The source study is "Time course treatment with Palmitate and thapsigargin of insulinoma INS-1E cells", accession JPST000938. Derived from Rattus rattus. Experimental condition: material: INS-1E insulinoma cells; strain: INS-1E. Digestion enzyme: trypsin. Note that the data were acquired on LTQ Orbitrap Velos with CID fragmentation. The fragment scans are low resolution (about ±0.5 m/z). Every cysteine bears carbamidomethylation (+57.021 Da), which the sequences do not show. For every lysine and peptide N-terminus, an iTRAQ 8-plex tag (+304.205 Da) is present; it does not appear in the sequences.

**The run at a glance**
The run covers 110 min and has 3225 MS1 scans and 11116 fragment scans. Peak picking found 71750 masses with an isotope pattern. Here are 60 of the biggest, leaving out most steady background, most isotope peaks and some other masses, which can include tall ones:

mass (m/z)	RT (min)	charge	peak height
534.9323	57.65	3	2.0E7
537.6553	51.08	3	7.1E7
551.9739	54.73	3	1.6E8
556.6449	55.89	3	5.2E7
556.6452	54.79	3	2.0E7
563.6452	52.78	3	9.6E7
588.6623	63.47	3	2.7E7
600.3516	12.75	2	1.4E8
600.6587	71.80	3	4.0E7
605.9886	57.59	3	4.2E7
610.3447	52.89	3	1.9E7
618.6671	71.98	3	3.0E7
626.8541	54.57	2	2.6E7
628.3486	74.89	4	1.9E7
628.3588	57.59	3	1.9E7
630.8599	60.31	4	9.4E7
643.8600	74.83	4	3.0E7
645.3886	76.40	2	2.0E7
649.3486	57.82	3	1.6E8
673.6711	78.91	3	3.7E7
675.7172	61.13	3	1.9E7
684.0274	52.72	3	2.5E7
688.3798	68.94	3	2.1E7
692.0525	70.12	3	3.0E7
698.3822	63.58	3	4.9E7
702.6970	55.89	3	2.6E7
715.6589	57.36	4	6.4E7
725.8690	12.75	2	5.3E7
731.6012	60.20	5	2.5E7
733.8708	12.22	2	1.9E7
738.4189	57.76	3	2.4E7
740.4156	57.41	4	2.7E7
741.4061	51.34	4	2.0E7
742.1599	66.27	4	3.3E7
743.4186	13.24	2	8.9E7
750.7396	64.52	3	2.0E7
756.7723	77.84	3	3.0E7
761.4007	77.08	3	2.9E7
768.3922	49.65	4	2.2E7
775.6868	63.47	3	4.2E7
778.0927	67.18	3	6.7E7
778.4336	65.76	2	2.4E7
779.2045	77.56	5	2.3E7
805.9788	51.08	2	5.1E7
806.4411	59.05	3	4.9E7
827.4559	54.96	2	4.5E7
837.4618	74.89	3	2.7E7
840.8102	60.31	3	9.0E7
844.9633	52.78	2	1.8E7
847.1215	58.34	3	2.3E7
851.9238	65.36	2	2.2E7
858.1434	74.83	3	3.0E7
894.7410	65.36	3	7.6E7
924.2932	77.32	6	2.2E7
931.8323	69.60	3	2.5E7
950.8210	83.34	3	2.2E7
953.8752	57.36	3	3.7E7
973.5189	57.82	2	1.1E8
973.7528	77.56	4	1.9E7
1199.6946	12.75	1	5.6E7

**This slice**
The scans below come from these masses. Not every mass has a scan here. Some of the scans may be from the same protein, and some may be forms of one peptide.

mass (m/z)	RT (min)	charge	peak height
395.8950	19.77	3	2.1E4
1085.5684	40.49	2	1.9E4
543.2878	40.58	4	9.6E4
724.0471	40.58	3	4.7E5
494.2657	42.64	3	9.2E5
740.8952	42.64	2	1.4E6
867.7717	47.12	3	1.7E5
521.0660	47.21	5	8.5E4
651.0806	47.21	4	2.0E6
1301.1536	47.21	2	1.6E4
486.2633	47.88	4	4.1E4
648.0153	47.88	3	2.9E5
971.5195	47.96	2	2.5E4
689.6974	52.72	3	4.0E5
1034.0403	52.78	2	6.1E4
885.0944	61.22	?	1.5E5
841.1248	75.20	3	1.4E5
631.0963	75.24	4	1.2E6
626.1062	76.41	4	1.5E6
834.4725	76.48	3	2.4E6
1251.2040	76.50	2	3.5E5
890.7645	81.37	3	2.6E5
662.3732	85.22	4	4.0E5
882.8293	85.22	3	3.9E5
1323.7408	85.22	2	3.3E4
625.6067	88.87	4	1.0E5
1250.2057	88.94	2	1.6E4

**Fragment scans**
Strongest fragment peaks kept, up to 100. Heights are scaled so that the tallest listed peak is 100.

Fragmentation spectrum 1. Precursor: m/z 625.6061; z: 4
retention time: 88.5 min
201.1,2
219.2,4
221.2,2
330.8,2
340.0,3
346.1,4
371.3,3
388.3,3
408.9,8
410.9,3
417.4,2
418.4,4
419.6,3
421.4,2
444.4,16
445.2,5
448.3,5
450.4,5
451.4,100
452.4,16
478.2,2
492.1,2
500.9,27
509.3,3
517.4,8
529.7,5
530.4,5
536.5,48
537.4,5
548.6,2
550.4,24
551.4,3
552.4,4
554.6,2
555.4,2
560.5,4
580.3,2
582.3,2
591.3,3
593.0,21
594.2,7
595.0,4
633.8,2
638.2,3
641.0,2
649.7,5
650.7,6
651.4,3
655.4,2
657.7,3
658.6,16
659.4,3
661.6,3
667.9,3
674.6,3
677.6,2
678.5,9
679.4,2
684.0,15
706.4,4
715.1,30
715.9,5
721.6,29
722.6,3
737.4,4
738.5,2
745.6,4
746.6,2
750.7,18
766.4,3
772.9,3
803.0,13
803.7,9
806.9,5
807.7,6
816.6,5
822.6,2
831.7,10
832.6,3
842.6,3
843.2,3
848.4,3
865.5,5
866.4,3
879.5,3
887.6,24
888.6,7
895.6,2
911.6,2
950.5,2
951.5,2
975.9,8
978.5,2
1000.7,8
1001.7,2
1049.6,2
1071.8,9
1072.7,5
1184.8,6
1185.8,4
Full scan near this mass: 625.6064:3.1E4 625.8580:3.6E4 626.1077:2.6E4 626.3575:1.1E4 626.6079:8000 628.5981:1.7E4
Sequence: LVLDAALALQEYGCQVK [near certain]
Protein: Alpha-1,3/1,6-mannosyltransferase ALG2 (Alg2, A6KJG8, Rattus norvegicus)
Fragment matches:
451.4  y1
550.4  y2
678.5  y3
895.6  y5
658.6  y8(2+)
715.1  y9(2+)
750.7  y10(2+)
842.6  y12(2+)
418.4  b1
517.4  b2
745.6  b4
816.6  b5
887.6  b6
444.4  b6(2+)
1000.7  b7
500.9  b7(2+)
1071.8  b8
536.5  b8(2+)
1184.8  b9
593.0  b9(2+)
721.6  b11(2+)
803.0  b12(2+)
831.7  b13(2+)
452.4  y1 isotope
551.4  y2 isotope
679.4  y3 isotope
746.6  b4 isotope
888.6  b6 isotope
1001.7  b7 isotope
1072.7  b8 isotope
1185.8  b9 isotope

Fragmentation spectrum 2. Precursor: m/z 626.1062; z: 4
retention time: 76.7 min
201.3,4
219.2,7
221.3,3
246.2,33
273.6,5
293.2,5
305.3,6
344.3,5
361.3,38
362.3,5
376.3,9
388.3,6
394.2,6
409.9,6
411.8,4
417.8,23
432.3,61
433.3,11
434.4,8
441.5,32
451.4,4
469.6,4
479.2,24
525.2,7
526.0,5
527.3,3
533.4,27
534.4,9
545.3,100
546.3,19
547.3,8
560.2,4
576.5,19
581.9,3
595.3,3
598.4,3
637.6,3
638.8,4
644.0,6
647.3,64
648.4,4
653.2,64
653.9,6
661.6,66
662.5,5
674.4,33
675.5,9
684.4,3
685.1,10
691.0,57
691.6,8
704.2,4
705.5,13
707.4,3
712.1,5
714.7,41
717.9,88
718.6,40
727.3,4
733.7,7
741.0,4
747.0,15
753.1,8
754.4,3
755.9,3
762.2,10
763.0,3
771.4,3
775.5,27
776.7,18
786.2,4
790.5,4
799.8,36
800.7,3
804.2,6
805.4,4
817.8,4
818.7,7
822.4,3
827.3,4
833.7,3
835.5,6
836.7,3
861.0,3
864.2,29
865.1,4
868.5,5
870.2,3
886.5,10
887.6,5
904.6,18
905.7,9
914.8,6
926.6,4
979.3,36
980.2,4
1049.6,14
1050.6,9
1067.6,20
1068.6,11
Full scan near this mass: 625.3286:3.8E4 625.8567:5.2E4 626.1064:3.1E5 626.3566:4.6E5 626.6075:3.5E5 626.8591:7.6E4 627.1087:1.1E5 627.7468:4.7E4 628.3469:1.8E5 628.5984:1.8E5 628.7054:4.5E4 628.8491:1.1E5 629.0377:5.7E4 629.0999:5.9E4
Sequence: ELTGLKALYETELADAR [near certain]
Protein: Lamin-B1 (Lmnb1, P70615, Rattus norvegicus)
Fragment matches:
246.2  y2
361.3  y3
432.3  y4
545.3  y5
674.4  y6
775.5  y7
904.6  y8
1067.6  y9
705.5  b4
818.7  b5
661.6  b7(2+)
717.9  b8(2+)
799.8  b9(2+)
864.2  b10(2+)
979.3  b12(2+)
886.5  y8-H2O
1049.6  y9-H2O
362.3  y3 isotope
433.3  y4 isotope
546.3  y5 isotope
675.5  y6 isotope
887.6  y8-H2O isotope
905.7  y8 isotope
1050.6  y9-H2O isotope
1068.6  y9 isotope

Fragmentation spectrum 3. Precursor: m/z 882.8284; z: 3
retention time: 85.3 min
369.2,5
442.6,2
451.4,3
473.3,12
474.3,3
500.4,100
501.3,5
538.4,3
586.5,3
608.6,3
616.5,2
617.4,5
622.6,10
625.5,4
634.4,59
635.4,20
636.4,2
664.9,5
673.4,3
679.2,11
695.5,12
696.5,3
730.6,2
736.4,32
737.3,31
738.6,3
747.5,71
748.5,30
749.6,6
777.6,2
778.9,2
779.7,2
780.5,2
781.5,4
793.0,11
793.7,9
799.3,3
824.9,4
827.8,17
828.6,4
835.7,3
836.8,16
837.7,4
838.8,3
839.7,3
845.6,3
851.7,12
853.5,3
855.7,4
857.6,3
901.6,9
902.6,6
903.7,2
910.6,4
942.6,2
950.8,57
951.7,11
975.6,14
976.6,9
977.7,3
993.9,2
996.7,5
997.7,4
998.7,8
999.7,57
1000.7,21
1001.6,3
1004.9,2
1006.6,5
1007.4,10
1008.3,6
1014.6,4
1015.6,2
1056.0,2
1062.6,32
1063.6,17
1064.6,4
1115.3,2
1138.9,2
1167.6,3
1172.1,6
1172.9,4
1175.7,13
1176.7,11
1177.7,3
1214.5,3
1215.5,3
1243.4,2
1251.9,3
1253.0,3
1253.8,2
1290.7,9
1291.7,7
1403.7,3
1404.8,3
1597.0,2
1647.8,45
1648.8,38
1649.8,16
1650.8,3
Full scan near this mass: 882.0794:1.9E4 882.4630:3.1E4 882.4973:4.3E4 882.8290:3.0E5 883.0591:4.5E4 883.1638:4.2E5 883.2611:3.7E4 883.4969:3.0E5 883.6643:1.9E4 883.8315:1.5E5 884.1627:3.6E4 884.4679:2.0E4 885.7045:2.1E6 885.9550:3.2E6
Sequence: KFDPFLDLSLDIPSQFR [near certain]
Protein: ubiquitinyl hydrolase 1 (Usp3, A0ABK0M1L0, Rattus norvegicus)
Fragment matches:
634.4  y5
747.5  y6
975.6  y8
1062.6  y9
1175.7  y10
1290.7  y11
1647.8  y14
999.7  b3
500.4  b3(2+)
622.6  b5(2+)
679.2  b6(2+)
736.4  b7(2+)
793.0  b8(2+)
836.8  b9(2+)
950.8  b11(2+)
1007.4  b12(2+)
617.4  y5-NH3
827.8  b9-H2O(2+)
635.4  y5 isotope
748.5  y6 isotope
976.6  y8 isotope
1000.7  b3 isotope
1063.6  y9 isotope
1176.7  y10 isotope
1291.7  y11 isotope
1648.8  y14 isotope

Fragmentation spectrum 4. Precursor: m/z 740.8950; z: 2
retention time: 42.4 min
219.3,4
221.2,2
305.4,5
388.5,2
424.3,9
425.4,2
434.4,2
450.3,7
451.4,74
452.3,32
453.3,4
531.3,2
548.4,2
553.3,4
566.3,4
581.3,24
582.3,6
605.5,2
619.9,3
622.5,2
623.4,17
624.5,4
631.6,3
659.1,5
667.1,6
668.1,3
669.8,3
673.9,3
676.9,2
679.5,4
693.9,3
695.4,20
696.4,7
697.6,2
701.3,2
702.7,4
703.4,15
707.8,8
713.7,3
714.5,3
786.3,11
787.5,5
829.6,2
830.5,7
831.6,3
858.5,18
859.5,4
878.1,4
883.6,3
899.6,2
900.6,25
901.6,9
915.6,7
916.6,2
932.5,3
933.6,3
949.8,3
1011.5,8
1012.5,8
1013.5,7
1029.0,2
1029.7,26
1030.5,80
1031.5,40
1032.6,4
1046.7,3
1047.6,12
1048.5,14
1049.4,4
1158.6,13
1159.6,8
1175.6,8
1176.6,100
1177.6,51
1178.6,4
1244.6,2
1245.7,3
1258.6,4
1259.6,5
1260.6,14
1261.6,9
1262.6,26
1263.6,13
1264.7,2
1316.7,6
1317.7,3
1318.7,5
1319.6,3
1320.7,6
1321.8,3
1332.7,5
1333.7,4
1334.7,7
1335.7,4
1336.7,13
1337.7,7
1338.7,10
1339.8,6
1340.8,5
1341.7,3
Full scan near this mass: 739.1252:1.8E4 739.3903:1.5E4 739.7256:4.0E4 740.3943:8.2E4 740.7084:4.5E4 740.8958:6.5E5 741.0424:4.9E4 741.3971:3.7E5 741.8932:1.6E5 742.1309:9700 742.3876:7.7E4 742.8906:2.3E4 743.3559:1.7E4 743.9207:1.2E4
Sequence: FENYGDK [near certain]
Protein: Heterogeneous nuclear ribonucleoprotein U-like 1 (Hnrnpul1, D4A962, Rattus norvegicus)
Fragment matches:
451.4  y1
623.4  y3
786.3  y4
900.6  y5
1029.7  y6
581.3  b2
695.4  b3
858.5  b4
915.6  b5
1030.5  b6
434.4  y1-NH3
548.4  y2-H2O
605.5  y3-H2O
883.6  y5-NH3
1011.5  y6-H2O
424.3  a1
553.3  a2
830.5  a4
582.3  b2 isotope
624.5  y3 isotope
696.4  b3 isotope
859.5  b4 isotope
901.6  y5 isotope
916.6  b5 isotope
1031.5  b6 isotope

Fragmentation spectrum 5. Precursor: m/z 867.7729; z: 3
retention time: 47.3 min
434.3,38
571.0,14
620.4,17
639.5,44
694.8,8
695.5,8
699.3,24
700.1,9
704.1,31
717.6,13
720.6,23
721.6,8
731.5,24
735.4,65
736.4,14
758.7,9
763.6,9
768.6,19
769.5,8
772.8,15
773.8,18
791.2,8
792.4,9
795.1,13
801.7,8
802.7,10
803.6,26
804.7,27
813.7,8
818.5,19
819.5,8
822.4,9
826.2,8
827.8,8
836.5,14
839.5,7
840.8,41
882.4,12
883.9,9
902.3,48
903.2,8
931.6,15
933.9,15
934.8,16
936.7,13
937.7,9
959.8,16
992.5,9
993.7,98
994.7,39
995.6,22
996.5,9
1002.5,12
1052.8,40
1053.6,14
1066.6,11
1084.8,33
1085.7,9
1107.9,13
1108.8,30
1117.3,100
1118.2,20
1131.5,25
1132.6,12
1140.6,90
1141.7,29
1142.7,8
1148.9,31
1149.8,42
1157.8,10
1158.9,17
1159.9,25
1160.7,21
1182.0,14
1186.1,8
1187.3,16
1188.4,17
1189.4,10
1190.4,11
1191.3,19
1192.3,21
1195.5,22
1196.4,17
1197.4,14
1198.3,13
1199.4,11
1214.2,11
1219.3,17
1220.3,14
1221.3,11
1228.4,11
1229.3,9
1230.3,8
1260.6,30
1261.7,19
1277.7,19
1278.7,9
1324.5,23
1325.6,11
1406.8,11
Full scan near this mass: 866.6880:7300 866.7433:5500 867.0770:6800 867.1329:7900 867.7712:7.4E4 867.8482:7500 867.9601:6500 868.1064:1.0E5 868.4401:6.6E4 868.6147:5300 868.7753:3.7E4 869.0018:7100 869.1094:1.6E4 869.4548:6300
Sequence: EGEDM[+15.9949]IAEEHFGSEKIR [near certain]
Protein: Spectrin beta chain (Sptbn1, A6JQC5, Rattus norvegicus)
Fragment matches:
720.6  y3
936.7  y5
993.7  y6
1140.6  y7
639.5  y8(2+)
1406.8  y9
704.1  y9(2+)
768.6  y10(2+)
1084.8  y16(2+)
434.3  b1
620.4  b3
735.4  b4
882.4  b5
1066.6  b7
731.5  b10(2+)
1157.8  b15(2+)
1214.2  b16(2+)
721.6  y3 isotope
736.4  b4 isotope
937.7  y5 isotope
994.7  y6 isotope
1141.7  y7 isotope

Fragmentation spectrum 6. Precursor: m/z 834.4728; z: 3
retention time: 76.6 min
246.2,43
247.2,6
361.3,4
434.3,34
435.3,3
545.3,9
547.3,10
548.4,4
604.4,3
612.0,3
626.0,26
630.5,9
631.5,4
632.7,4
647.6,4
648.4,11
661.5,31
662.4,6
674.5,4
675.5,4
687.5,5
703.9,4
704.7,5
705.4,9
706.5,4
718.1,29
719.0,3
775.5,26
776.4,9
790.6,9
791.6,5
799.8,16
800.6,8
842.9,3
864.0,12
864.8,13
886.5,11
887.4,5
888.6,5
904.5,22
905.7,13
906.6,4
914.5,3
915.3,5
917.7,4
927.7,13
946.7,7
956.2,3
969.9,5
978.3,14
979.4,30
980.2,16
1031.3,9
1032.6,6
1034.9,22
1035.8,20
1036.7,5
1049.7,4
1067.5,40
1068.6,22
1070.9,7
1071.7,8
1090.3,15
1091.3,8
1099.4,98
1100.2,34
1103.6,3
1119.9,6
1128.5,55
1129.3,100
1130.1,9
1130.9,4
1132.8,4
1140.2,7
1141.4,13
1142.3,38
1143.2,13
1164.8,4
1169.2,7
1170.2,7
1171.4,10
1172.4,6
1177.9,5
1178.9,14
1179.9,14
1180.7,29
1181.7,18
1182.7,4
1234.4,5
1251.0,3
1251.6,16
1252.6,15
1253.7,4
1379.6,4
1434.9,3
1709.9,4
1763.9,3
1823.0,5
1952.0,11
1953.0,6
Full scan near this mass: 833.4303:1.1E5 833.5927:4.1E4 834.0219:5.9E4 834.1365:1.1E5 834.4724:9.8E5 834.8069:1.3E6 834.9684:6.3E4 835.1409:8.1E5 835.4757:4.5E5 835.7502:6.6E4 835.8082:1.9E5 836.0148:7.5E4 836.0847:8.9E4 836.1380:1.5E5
The same neutral mass as scan 2, at another charge and at about the same time. The peaks in common include scan 2's b12(2+), y2, y3, y5, y6, y7, y8 and y9.
Sequence: ELTGLKALYETELADAR [near certain]
Protein: Lamin-B1 (Lmnb1, P70615, Rattus norvegicus)
Fragment matches:
246.2  y2
361.3  y3
545.3  y5
674.5  y6
775.5  y7
904.5  y8
1067.5  y9
1180.7  y10
1251.6  y11
927.7  y14(2+)
978.3  y15(2+)
1034.9  y16(2+)
434.3  b1
547.3  b2
648.4  b3
705.4  b4
1251.0  b6
626.0  b6(2+)
661.5  b7(2+)
1434.9  b8
718.1  b8(2+)
799.8  b9(2+)
864.0  b10(2+)
914.5  b11(2+)
979.4  b12(2+)
1128.5  b15(2+)
886.5  y8-H2O
630.5  b3-H2O
687.5  b4-H2O
790.6  a5 or b9-H2O(2+)
435.3  b1 isotope
548.4  b2 isotope
631.5  b3-H2O isotope
706.5  b4 isotope
776.4  y7 isotope
905.7  y8 isotope
1068.6  y9 isotope
1181.7  y10 isotope
1252.6  y11 isotope

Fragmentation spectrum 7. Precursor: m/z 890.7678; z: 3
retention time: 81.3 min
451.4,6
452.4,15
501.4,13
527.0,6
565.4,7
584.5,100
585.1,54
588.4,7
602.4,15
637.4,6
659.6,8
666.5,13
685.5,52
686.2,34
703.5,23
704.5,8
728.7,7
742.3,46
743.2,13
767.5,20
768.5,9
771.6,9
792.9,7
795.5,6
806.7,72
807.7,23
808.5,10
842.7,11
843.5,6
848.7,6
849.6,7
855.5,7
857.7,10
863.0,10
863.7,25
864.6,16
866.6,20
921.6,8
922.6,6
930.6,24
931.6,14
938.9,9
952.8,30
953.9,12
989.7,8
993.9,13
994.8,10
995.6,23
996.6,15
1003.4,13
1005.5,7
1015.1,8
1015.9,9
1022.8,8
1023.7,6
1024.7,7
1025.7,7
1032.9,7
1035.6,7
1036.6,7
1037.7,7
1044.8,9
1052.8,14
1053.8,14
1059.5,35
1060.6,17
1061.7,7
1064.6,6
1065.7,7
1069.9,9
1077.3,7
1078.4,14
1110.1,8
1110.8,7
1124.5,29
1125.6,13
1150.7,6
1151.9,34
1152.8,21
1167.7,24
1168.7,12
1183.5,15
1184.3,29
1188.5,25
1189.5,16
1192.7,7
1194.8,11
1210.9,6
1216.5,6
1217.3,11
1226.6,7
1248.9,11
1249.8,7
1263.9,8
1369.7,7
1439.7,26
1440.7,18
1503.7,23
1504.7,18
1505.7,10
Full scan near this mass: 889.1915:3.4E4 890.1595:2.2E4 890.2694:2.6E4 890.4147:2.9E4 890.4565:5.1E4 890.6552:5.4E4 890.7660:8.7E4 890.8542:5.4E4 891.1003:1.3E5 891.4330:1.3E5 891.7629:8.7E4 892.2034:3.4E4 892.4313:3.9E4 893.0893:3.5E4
Sequence: FYRAPIDW[+15.9949]IEEYTTGM[+15.9949]ADR [very likely]
Protein: Alpha-1,3/1,6-mannosyltransferase ALG2 (Alg2, A6KJG8, Rattus norvegicus)
Fragment matches:
565.4  y5
666.5  y6
767.5  y7
930.6  y8
1059.5  y9
1188.5  y10
1503.7  y12
866.6  y14(2+)
1110.1  y18(2+)
452.4  b1
771.6  b3
842.7  b4
1052.8  b6
527.0  b6(2+)
1167.7  b7
584.5  b7(2+)
1369.7  b8
685.5  b8(2+)
742.3  b9(2+)
806.7  b10(2+)
952.8  b12(2+)
1003.4  b13(2+)
1248.9  b18(2+)
921.6  b5-H2O
1035.6  b6-NH3
1150.7  b7-NH3
1044.8  b14-H2O(2+)
768.5  y7 isotope
843.5  b4 isotope
931.6  y8 isotope
1060.6  y9 isotope
1168.7  b7 isotope
1189.5  y10 isotope
1504.7  y12 isotope

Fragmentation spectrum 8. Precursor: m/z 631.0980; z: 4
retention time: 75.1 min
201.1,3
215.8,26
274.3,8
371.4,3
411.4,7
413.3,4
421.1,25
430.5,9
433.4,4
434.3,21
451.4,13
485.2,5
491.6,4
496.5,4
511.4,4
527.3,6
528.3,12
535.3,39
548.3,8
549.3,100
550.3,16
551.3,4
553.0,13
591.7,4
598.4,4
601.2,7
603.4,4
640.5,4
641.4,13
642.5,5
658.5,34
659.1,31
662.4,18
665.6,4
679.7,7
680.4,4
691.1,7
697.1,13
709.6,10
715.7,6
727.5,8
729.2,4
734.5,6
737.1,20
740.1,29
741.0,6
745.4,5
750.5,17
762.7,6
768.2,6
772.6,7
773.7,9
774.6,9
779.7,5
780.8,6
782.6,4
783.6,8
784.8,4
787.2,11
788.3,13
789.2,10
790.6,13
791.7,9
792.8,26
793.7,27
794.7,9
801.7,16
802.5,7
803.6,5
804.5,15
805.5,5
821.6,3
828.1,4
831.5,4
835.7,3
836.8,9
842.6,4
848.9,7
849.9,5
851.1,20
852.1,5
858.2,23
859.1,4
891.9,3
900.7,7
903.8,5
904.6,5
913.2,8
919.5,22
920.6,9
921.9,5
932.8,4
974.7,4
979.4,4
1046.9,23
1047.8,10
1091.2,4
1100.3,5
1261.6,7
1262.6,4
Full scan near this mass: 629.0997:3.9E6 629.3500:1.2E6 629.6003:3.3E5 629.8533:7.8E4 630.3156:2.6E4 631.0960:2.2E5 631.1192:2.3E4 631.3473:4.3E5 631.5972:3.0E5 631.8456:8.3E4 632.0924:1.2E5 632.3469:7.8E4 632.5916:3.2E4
Sequence: EDLQELNDRLAVYIDRVR [near certain]
Protein: Prelamin-A/C (Lmna, P48679, Rattus norvegicus)
Fragment matches:
274.3  y2
430.5  y3
215.8  y3(2+)
658.5  y5
821.6  y6
553.0  y9(2+)
421.1  y10(3+)
535.3  y13(3+)
697.1  y17(3+)
434.3  b1
549.3  b2
662.4  b3
790.6  b4
919.5  b5
1261.6  b8
709.6  b9(2+)
801.7  b11(2+)
851.1  b12(2+)
1046.9  b15(2+)
750.5  b16(3+)
413.3  y3-NH3
528.3  y4-NH3
641.4  y5-NH3
804.5  y6-NH3
550.3  b2 isotope
642.5  y5-NH3 isotope
805.5  y6-NH3 isotope
1262.6  b8 isotope

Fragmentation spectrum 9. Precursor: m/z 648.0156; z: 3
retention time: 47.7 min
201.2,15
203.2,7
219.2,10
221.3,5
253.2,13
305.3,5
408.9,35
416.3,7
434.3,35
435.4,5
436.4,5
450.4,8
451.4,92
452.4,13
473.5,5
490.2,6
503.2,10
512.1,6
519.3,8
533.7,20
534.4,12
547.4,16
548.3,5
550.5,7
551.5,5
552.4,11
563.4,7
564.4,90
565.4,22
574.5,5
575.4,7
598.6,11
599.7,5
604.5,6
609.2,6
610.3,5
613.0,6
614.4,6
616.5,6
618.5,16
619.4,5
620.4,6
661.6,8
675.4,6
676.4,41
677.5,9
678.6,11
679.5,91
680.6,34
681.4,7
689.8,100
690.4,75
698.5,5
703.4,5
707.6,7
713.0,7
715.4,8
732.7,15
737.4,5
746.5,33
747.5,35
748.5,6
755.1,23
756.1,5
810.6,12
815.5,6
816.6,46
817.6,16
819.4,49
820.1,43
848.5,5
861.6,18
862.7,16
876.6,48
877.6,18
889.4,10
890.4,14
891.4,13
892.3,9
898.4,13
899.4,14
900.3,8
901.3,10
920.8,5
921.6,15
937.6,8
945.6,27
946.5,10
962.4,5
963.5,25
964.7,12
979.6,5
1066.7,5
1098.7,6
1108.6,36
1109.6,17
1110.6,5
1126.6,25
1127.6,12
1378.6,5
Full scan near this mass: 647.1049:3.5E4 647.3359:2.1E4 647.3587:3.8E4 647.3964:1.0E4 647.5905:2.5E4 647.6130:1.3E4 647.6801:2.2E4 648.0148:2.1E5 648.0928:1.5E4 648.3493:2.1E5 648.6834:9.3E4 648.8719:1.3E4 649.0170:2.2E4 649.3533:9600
Sequence: ELEAESYHDIK [near certain]
Protein: Spectrin beta chain (Sptbn1, A6JQC5, Rattus norvegicus)
Fragment matches:
451.4  y1
564.4  y2
679.5  y3
816.6  y4
408.9  y4(2+)
979.6  y5
1066.7  y6
533.7  y6(2+)
598.6  y7(2+)
698.5  y9(2+)
755.1  y10(2+)
434.3  b1
547.4  b2
676.4  b3
747.5  b4
876.6  b5
963.5  b6
1126.6  b7
1378.6  b9
689.8  b9(2+)
746.5  b10(2+)
945.6  b6-H2O
1108.6  b7-H2O
737.4  b10-H2O(2+)
435.4  b1 isotope
452.4  y1 isotope
548.3  b2 isotope
565.4  y2 isotope
677.5  b3 isotope
680.6  y3 isotope
748.5  b4 isotope
817.6  y4 isotope
877.6  b5 isotope
946.5  b6-H2O isotope
964.7  b6 isotope
1109.6  b7-H2O isotope
1127.6  b7 isotope

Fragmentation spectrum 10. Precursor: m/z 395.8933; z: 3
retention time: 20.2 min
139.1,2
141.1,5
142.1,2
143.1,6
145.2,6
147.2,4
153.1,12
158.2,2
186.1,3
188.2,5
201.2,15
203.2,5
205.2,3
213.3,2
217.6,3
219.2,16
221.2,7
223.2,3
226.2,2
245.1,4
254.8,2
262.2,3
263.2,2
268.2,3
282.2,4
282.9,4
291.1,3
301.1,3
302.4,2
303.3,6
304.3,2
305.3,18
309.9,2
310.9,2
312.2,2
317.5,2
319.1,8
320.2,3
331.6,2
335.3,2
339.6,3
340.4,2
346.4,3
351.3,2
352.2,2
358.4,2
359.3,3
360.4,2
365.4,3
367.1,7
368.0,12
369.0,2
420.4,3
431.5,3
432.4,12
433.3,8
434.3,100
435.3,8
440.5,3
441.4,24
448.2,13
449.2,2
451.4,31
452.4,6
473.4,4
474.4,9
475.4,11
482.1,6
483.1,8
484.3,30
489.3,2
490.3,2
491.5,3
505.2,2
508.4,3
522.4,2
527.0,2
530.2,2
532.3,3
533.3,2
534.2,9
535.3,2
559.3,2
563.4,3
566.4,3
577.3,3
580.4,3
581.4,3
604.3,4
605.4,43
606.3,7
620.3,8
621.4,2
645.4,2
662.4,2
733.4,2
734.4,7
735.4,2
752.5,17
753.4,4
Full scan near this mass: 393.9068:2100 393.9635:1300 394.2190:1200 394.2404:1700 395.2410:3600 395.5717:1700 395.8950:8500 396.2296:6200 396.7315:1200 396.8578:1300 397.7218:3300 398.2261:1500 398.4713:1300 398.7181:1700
Sequence: unidentified

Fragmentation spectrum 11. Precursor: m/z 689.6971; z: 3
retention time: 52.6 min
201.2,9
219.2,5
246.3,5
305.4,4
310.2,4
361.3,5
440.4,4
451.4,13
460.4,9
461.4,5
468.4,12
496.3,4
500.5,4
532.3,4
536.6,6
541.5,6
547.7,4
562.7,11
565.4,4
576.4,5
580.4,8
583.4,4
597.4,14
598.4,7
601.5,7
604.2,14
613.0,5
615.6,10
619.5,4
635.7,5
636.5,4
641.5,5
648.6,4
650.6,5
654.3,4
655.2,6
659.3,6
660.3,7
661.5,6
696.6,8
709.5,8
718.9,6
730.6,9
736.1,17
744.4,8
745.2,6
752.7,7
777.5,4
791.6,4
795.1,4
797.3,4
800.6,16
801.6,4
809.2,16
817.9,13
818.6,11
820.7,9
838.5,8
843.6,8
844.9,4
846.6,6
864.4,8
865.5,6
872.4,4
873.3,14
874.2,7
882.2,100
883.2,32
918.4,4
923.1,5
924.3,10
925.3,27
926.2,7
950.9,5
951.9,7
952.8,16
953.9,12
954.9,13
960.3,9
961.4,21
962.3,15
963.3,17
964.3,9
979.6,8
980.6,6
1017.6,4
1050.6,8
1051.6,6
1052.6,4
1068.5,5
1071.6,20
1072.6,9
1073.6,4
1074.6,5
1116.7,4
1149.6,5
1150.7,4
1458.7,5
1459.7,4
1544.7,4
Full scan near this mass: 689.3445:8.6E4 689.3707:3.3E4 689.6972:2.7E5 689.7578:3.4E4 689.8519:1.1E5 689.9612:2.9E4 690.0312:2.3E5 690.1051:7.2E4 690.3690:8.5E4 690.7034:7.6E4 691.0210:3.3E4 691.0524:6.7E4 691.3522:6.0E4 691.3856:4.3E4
Sequence: YEVFRTEEEEK [near certain]
Protein: Ubiquitin carboxyl-terminal hydrolase isozyme L3 (Uchl3, Q91Y78, Rattus norvegicus)
Fragment matches:
451.4  y1
580.4  y2
709.5  y3
838.5  y4
1068.5  y6
613.0  y7(2+)
736.1  y9(2+)
468.4  b1
597.4  b2
696.6  b3
843.6  b4
500.5  b5(2+)
615.6  b7(2+)
744.4  b9(2+)
809.2  b10(2+)
440.4  a1
598.4  b2 isotope

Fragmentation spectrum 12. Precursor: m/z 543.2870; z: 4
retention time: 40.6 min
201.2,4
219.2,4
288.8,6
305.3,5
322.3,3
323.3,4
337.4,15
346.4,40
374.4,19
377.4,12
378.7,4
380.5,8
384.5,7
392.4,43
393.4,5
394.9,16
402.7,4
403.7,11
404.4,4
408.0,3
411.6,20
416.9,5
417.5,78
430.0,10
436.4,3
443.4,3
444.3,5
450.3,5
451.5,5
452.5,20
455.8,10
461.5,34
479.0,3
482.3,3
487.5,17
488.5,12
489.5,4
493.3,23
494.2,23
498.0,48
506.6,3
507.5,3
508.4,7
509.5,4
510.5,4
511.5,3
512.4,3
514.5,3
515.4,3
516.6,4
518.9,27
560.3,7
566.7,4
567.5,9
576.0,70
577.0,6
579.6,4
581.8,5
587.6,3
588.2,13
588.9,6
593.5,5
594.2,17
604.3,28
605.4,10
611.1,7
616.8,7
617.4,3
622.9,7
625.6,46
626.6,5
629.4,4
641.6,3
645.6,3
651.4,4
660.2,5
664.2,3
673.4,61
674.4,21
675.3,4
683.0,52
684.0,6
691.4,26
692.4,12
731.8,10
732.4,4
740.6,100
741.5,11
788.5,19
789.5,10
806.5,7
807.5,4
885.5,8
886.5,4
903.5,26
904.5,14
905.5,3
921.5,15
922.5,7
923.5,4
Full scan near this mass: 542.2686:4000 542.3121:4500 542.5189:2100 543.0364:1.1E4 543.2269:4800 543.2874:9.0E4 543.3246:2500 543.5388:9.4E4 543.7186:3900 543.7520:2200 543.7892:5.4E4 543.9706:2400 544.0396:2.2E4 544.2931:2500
Sequence: SPKDNVDDPTGNFR [near certain]
Protein: Lman2 protein (Lman2, B0BNG3, Rattus norvegicus)
Fragment matches:
322.3  y2
436.4  y3
493.3  y4
594.2  y5
691.4  y6
346.4  y6(2+)
806.5  y7
403.7  y7(2+)
392.4  b1
518.9  b4(2+)
576.0  b5(2+)
683.0  b7(2+)
740.6  b8(2+)
394.9  y7-H2O(2+)
461.5  y8(2+) or a2
625.6  y11(2+) or b6(2+)
921.5  y8 or b3
393.4  b1 isotope
692.4  y6 isotope
807.5  y7 isotope

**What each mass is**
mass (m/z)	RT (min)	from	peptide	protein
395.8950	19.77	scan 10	unknown	-
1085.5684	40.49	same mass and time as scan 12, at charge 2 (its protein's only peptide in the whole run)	SPKDNVDDPTGNFR	Lman2 (rests on one peptide)
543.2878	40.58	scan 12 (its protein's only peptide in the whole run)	SPKDNVDDPTGNFR	Lman2 (rests on one peptide)
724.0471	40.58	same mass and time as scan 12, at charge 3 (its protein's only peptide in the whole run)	SPKDNVDDPTGNFR	Lman2 (rests on one peptide)
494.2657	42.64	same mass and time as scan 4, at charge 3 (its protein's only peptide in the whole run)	FENYGDK	Hnrnpul1 (rests on one peptide)
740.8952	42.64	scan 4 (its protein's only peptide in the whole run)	FENYGDK	Hnrnpul1 (rests on one peptide)
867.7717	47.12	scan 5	EGEDM[+15.9949]IAEEHFGSEKIR	Sptbn1
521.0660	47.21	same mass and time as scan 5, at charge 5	EGEDM[+15.9949]IAEEHFGSEKIR	Sptbn1
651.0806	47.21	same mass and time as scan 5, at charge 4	EGEDM[+15.9949]IAEEHFGSEKIR	Sptbn1
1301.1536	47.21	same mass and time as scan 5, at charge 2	EGEDM[+15.9949]IAEEHFGSEKIR	Sptbn1
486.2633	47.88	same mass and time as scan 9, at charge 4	ELEAESYHDIK	Sptbn1
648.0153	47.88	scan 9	ELEAESYHDIK	Sptbn1
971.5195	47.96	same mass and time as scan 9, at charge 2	ELEAESYHDIK	Sptbn1
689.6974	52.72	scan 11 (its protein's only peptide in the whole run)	YEVFRTEEEEK	Uchl3 (rests on one peptide)
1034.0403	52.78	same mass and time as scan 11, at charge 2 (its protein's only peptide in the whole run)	YEVFRTEEEEK	Uchl3 (rests on one peptide)
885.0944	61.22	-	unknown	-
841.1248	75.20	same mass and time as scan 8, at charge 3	EDLQELNDRLAVYIDRVR	Lmna
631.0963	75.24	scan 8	EDLQELNDRLAVYIDRVR	Lmna
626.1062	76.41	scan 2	ELTGLKALYETELADAR	Lmnb1
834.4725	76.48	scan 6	ELTGLKALYETELADAR	Lmnb1
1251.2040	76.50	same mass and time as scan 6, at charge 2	ELTGLKALYETELADAR	Lmnb1
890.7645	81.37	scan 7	FYRAPIDW[+15.9949]IEEYTTGM[+15.9949]ADR	Alg2
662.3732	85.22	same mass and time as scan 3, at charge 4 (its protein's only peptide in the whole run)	KFDPFLDLSLDIPSQFR	Usp3 (rests on one peptide)
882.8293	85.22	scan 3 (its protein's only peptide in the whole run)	KFDPFLDLSLDIPSQFR	Usp3 (rests on one peptide)
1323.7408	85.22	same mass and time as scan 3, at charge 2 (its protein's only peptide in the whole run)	KFDPFLDLSLDIPSQFR	Usp3 (rests on one peptide)
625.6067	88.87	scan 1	LVLDAALALQEYGCQVK	Alg2
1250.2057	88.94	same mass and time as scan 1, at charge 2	LVLDAALALQEYGCQVK	Alg2

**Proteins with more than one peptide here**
- Scans 1 and 7: 2 peptides of Alpha-1,3/1,6-mannosyltransferase ALG2 (Alg2, A6KJG8, Rattus norvegicus). These scans cover residues 32-48 and 154-172 of its 415 residues.
- Scans 5 and 9: 2 peptides of Spectrin beta chain (Sptbn1, A6JQC5, Rattus norvegicus). These scans cover residues 487-497 and 700-716 of its 2363 residues.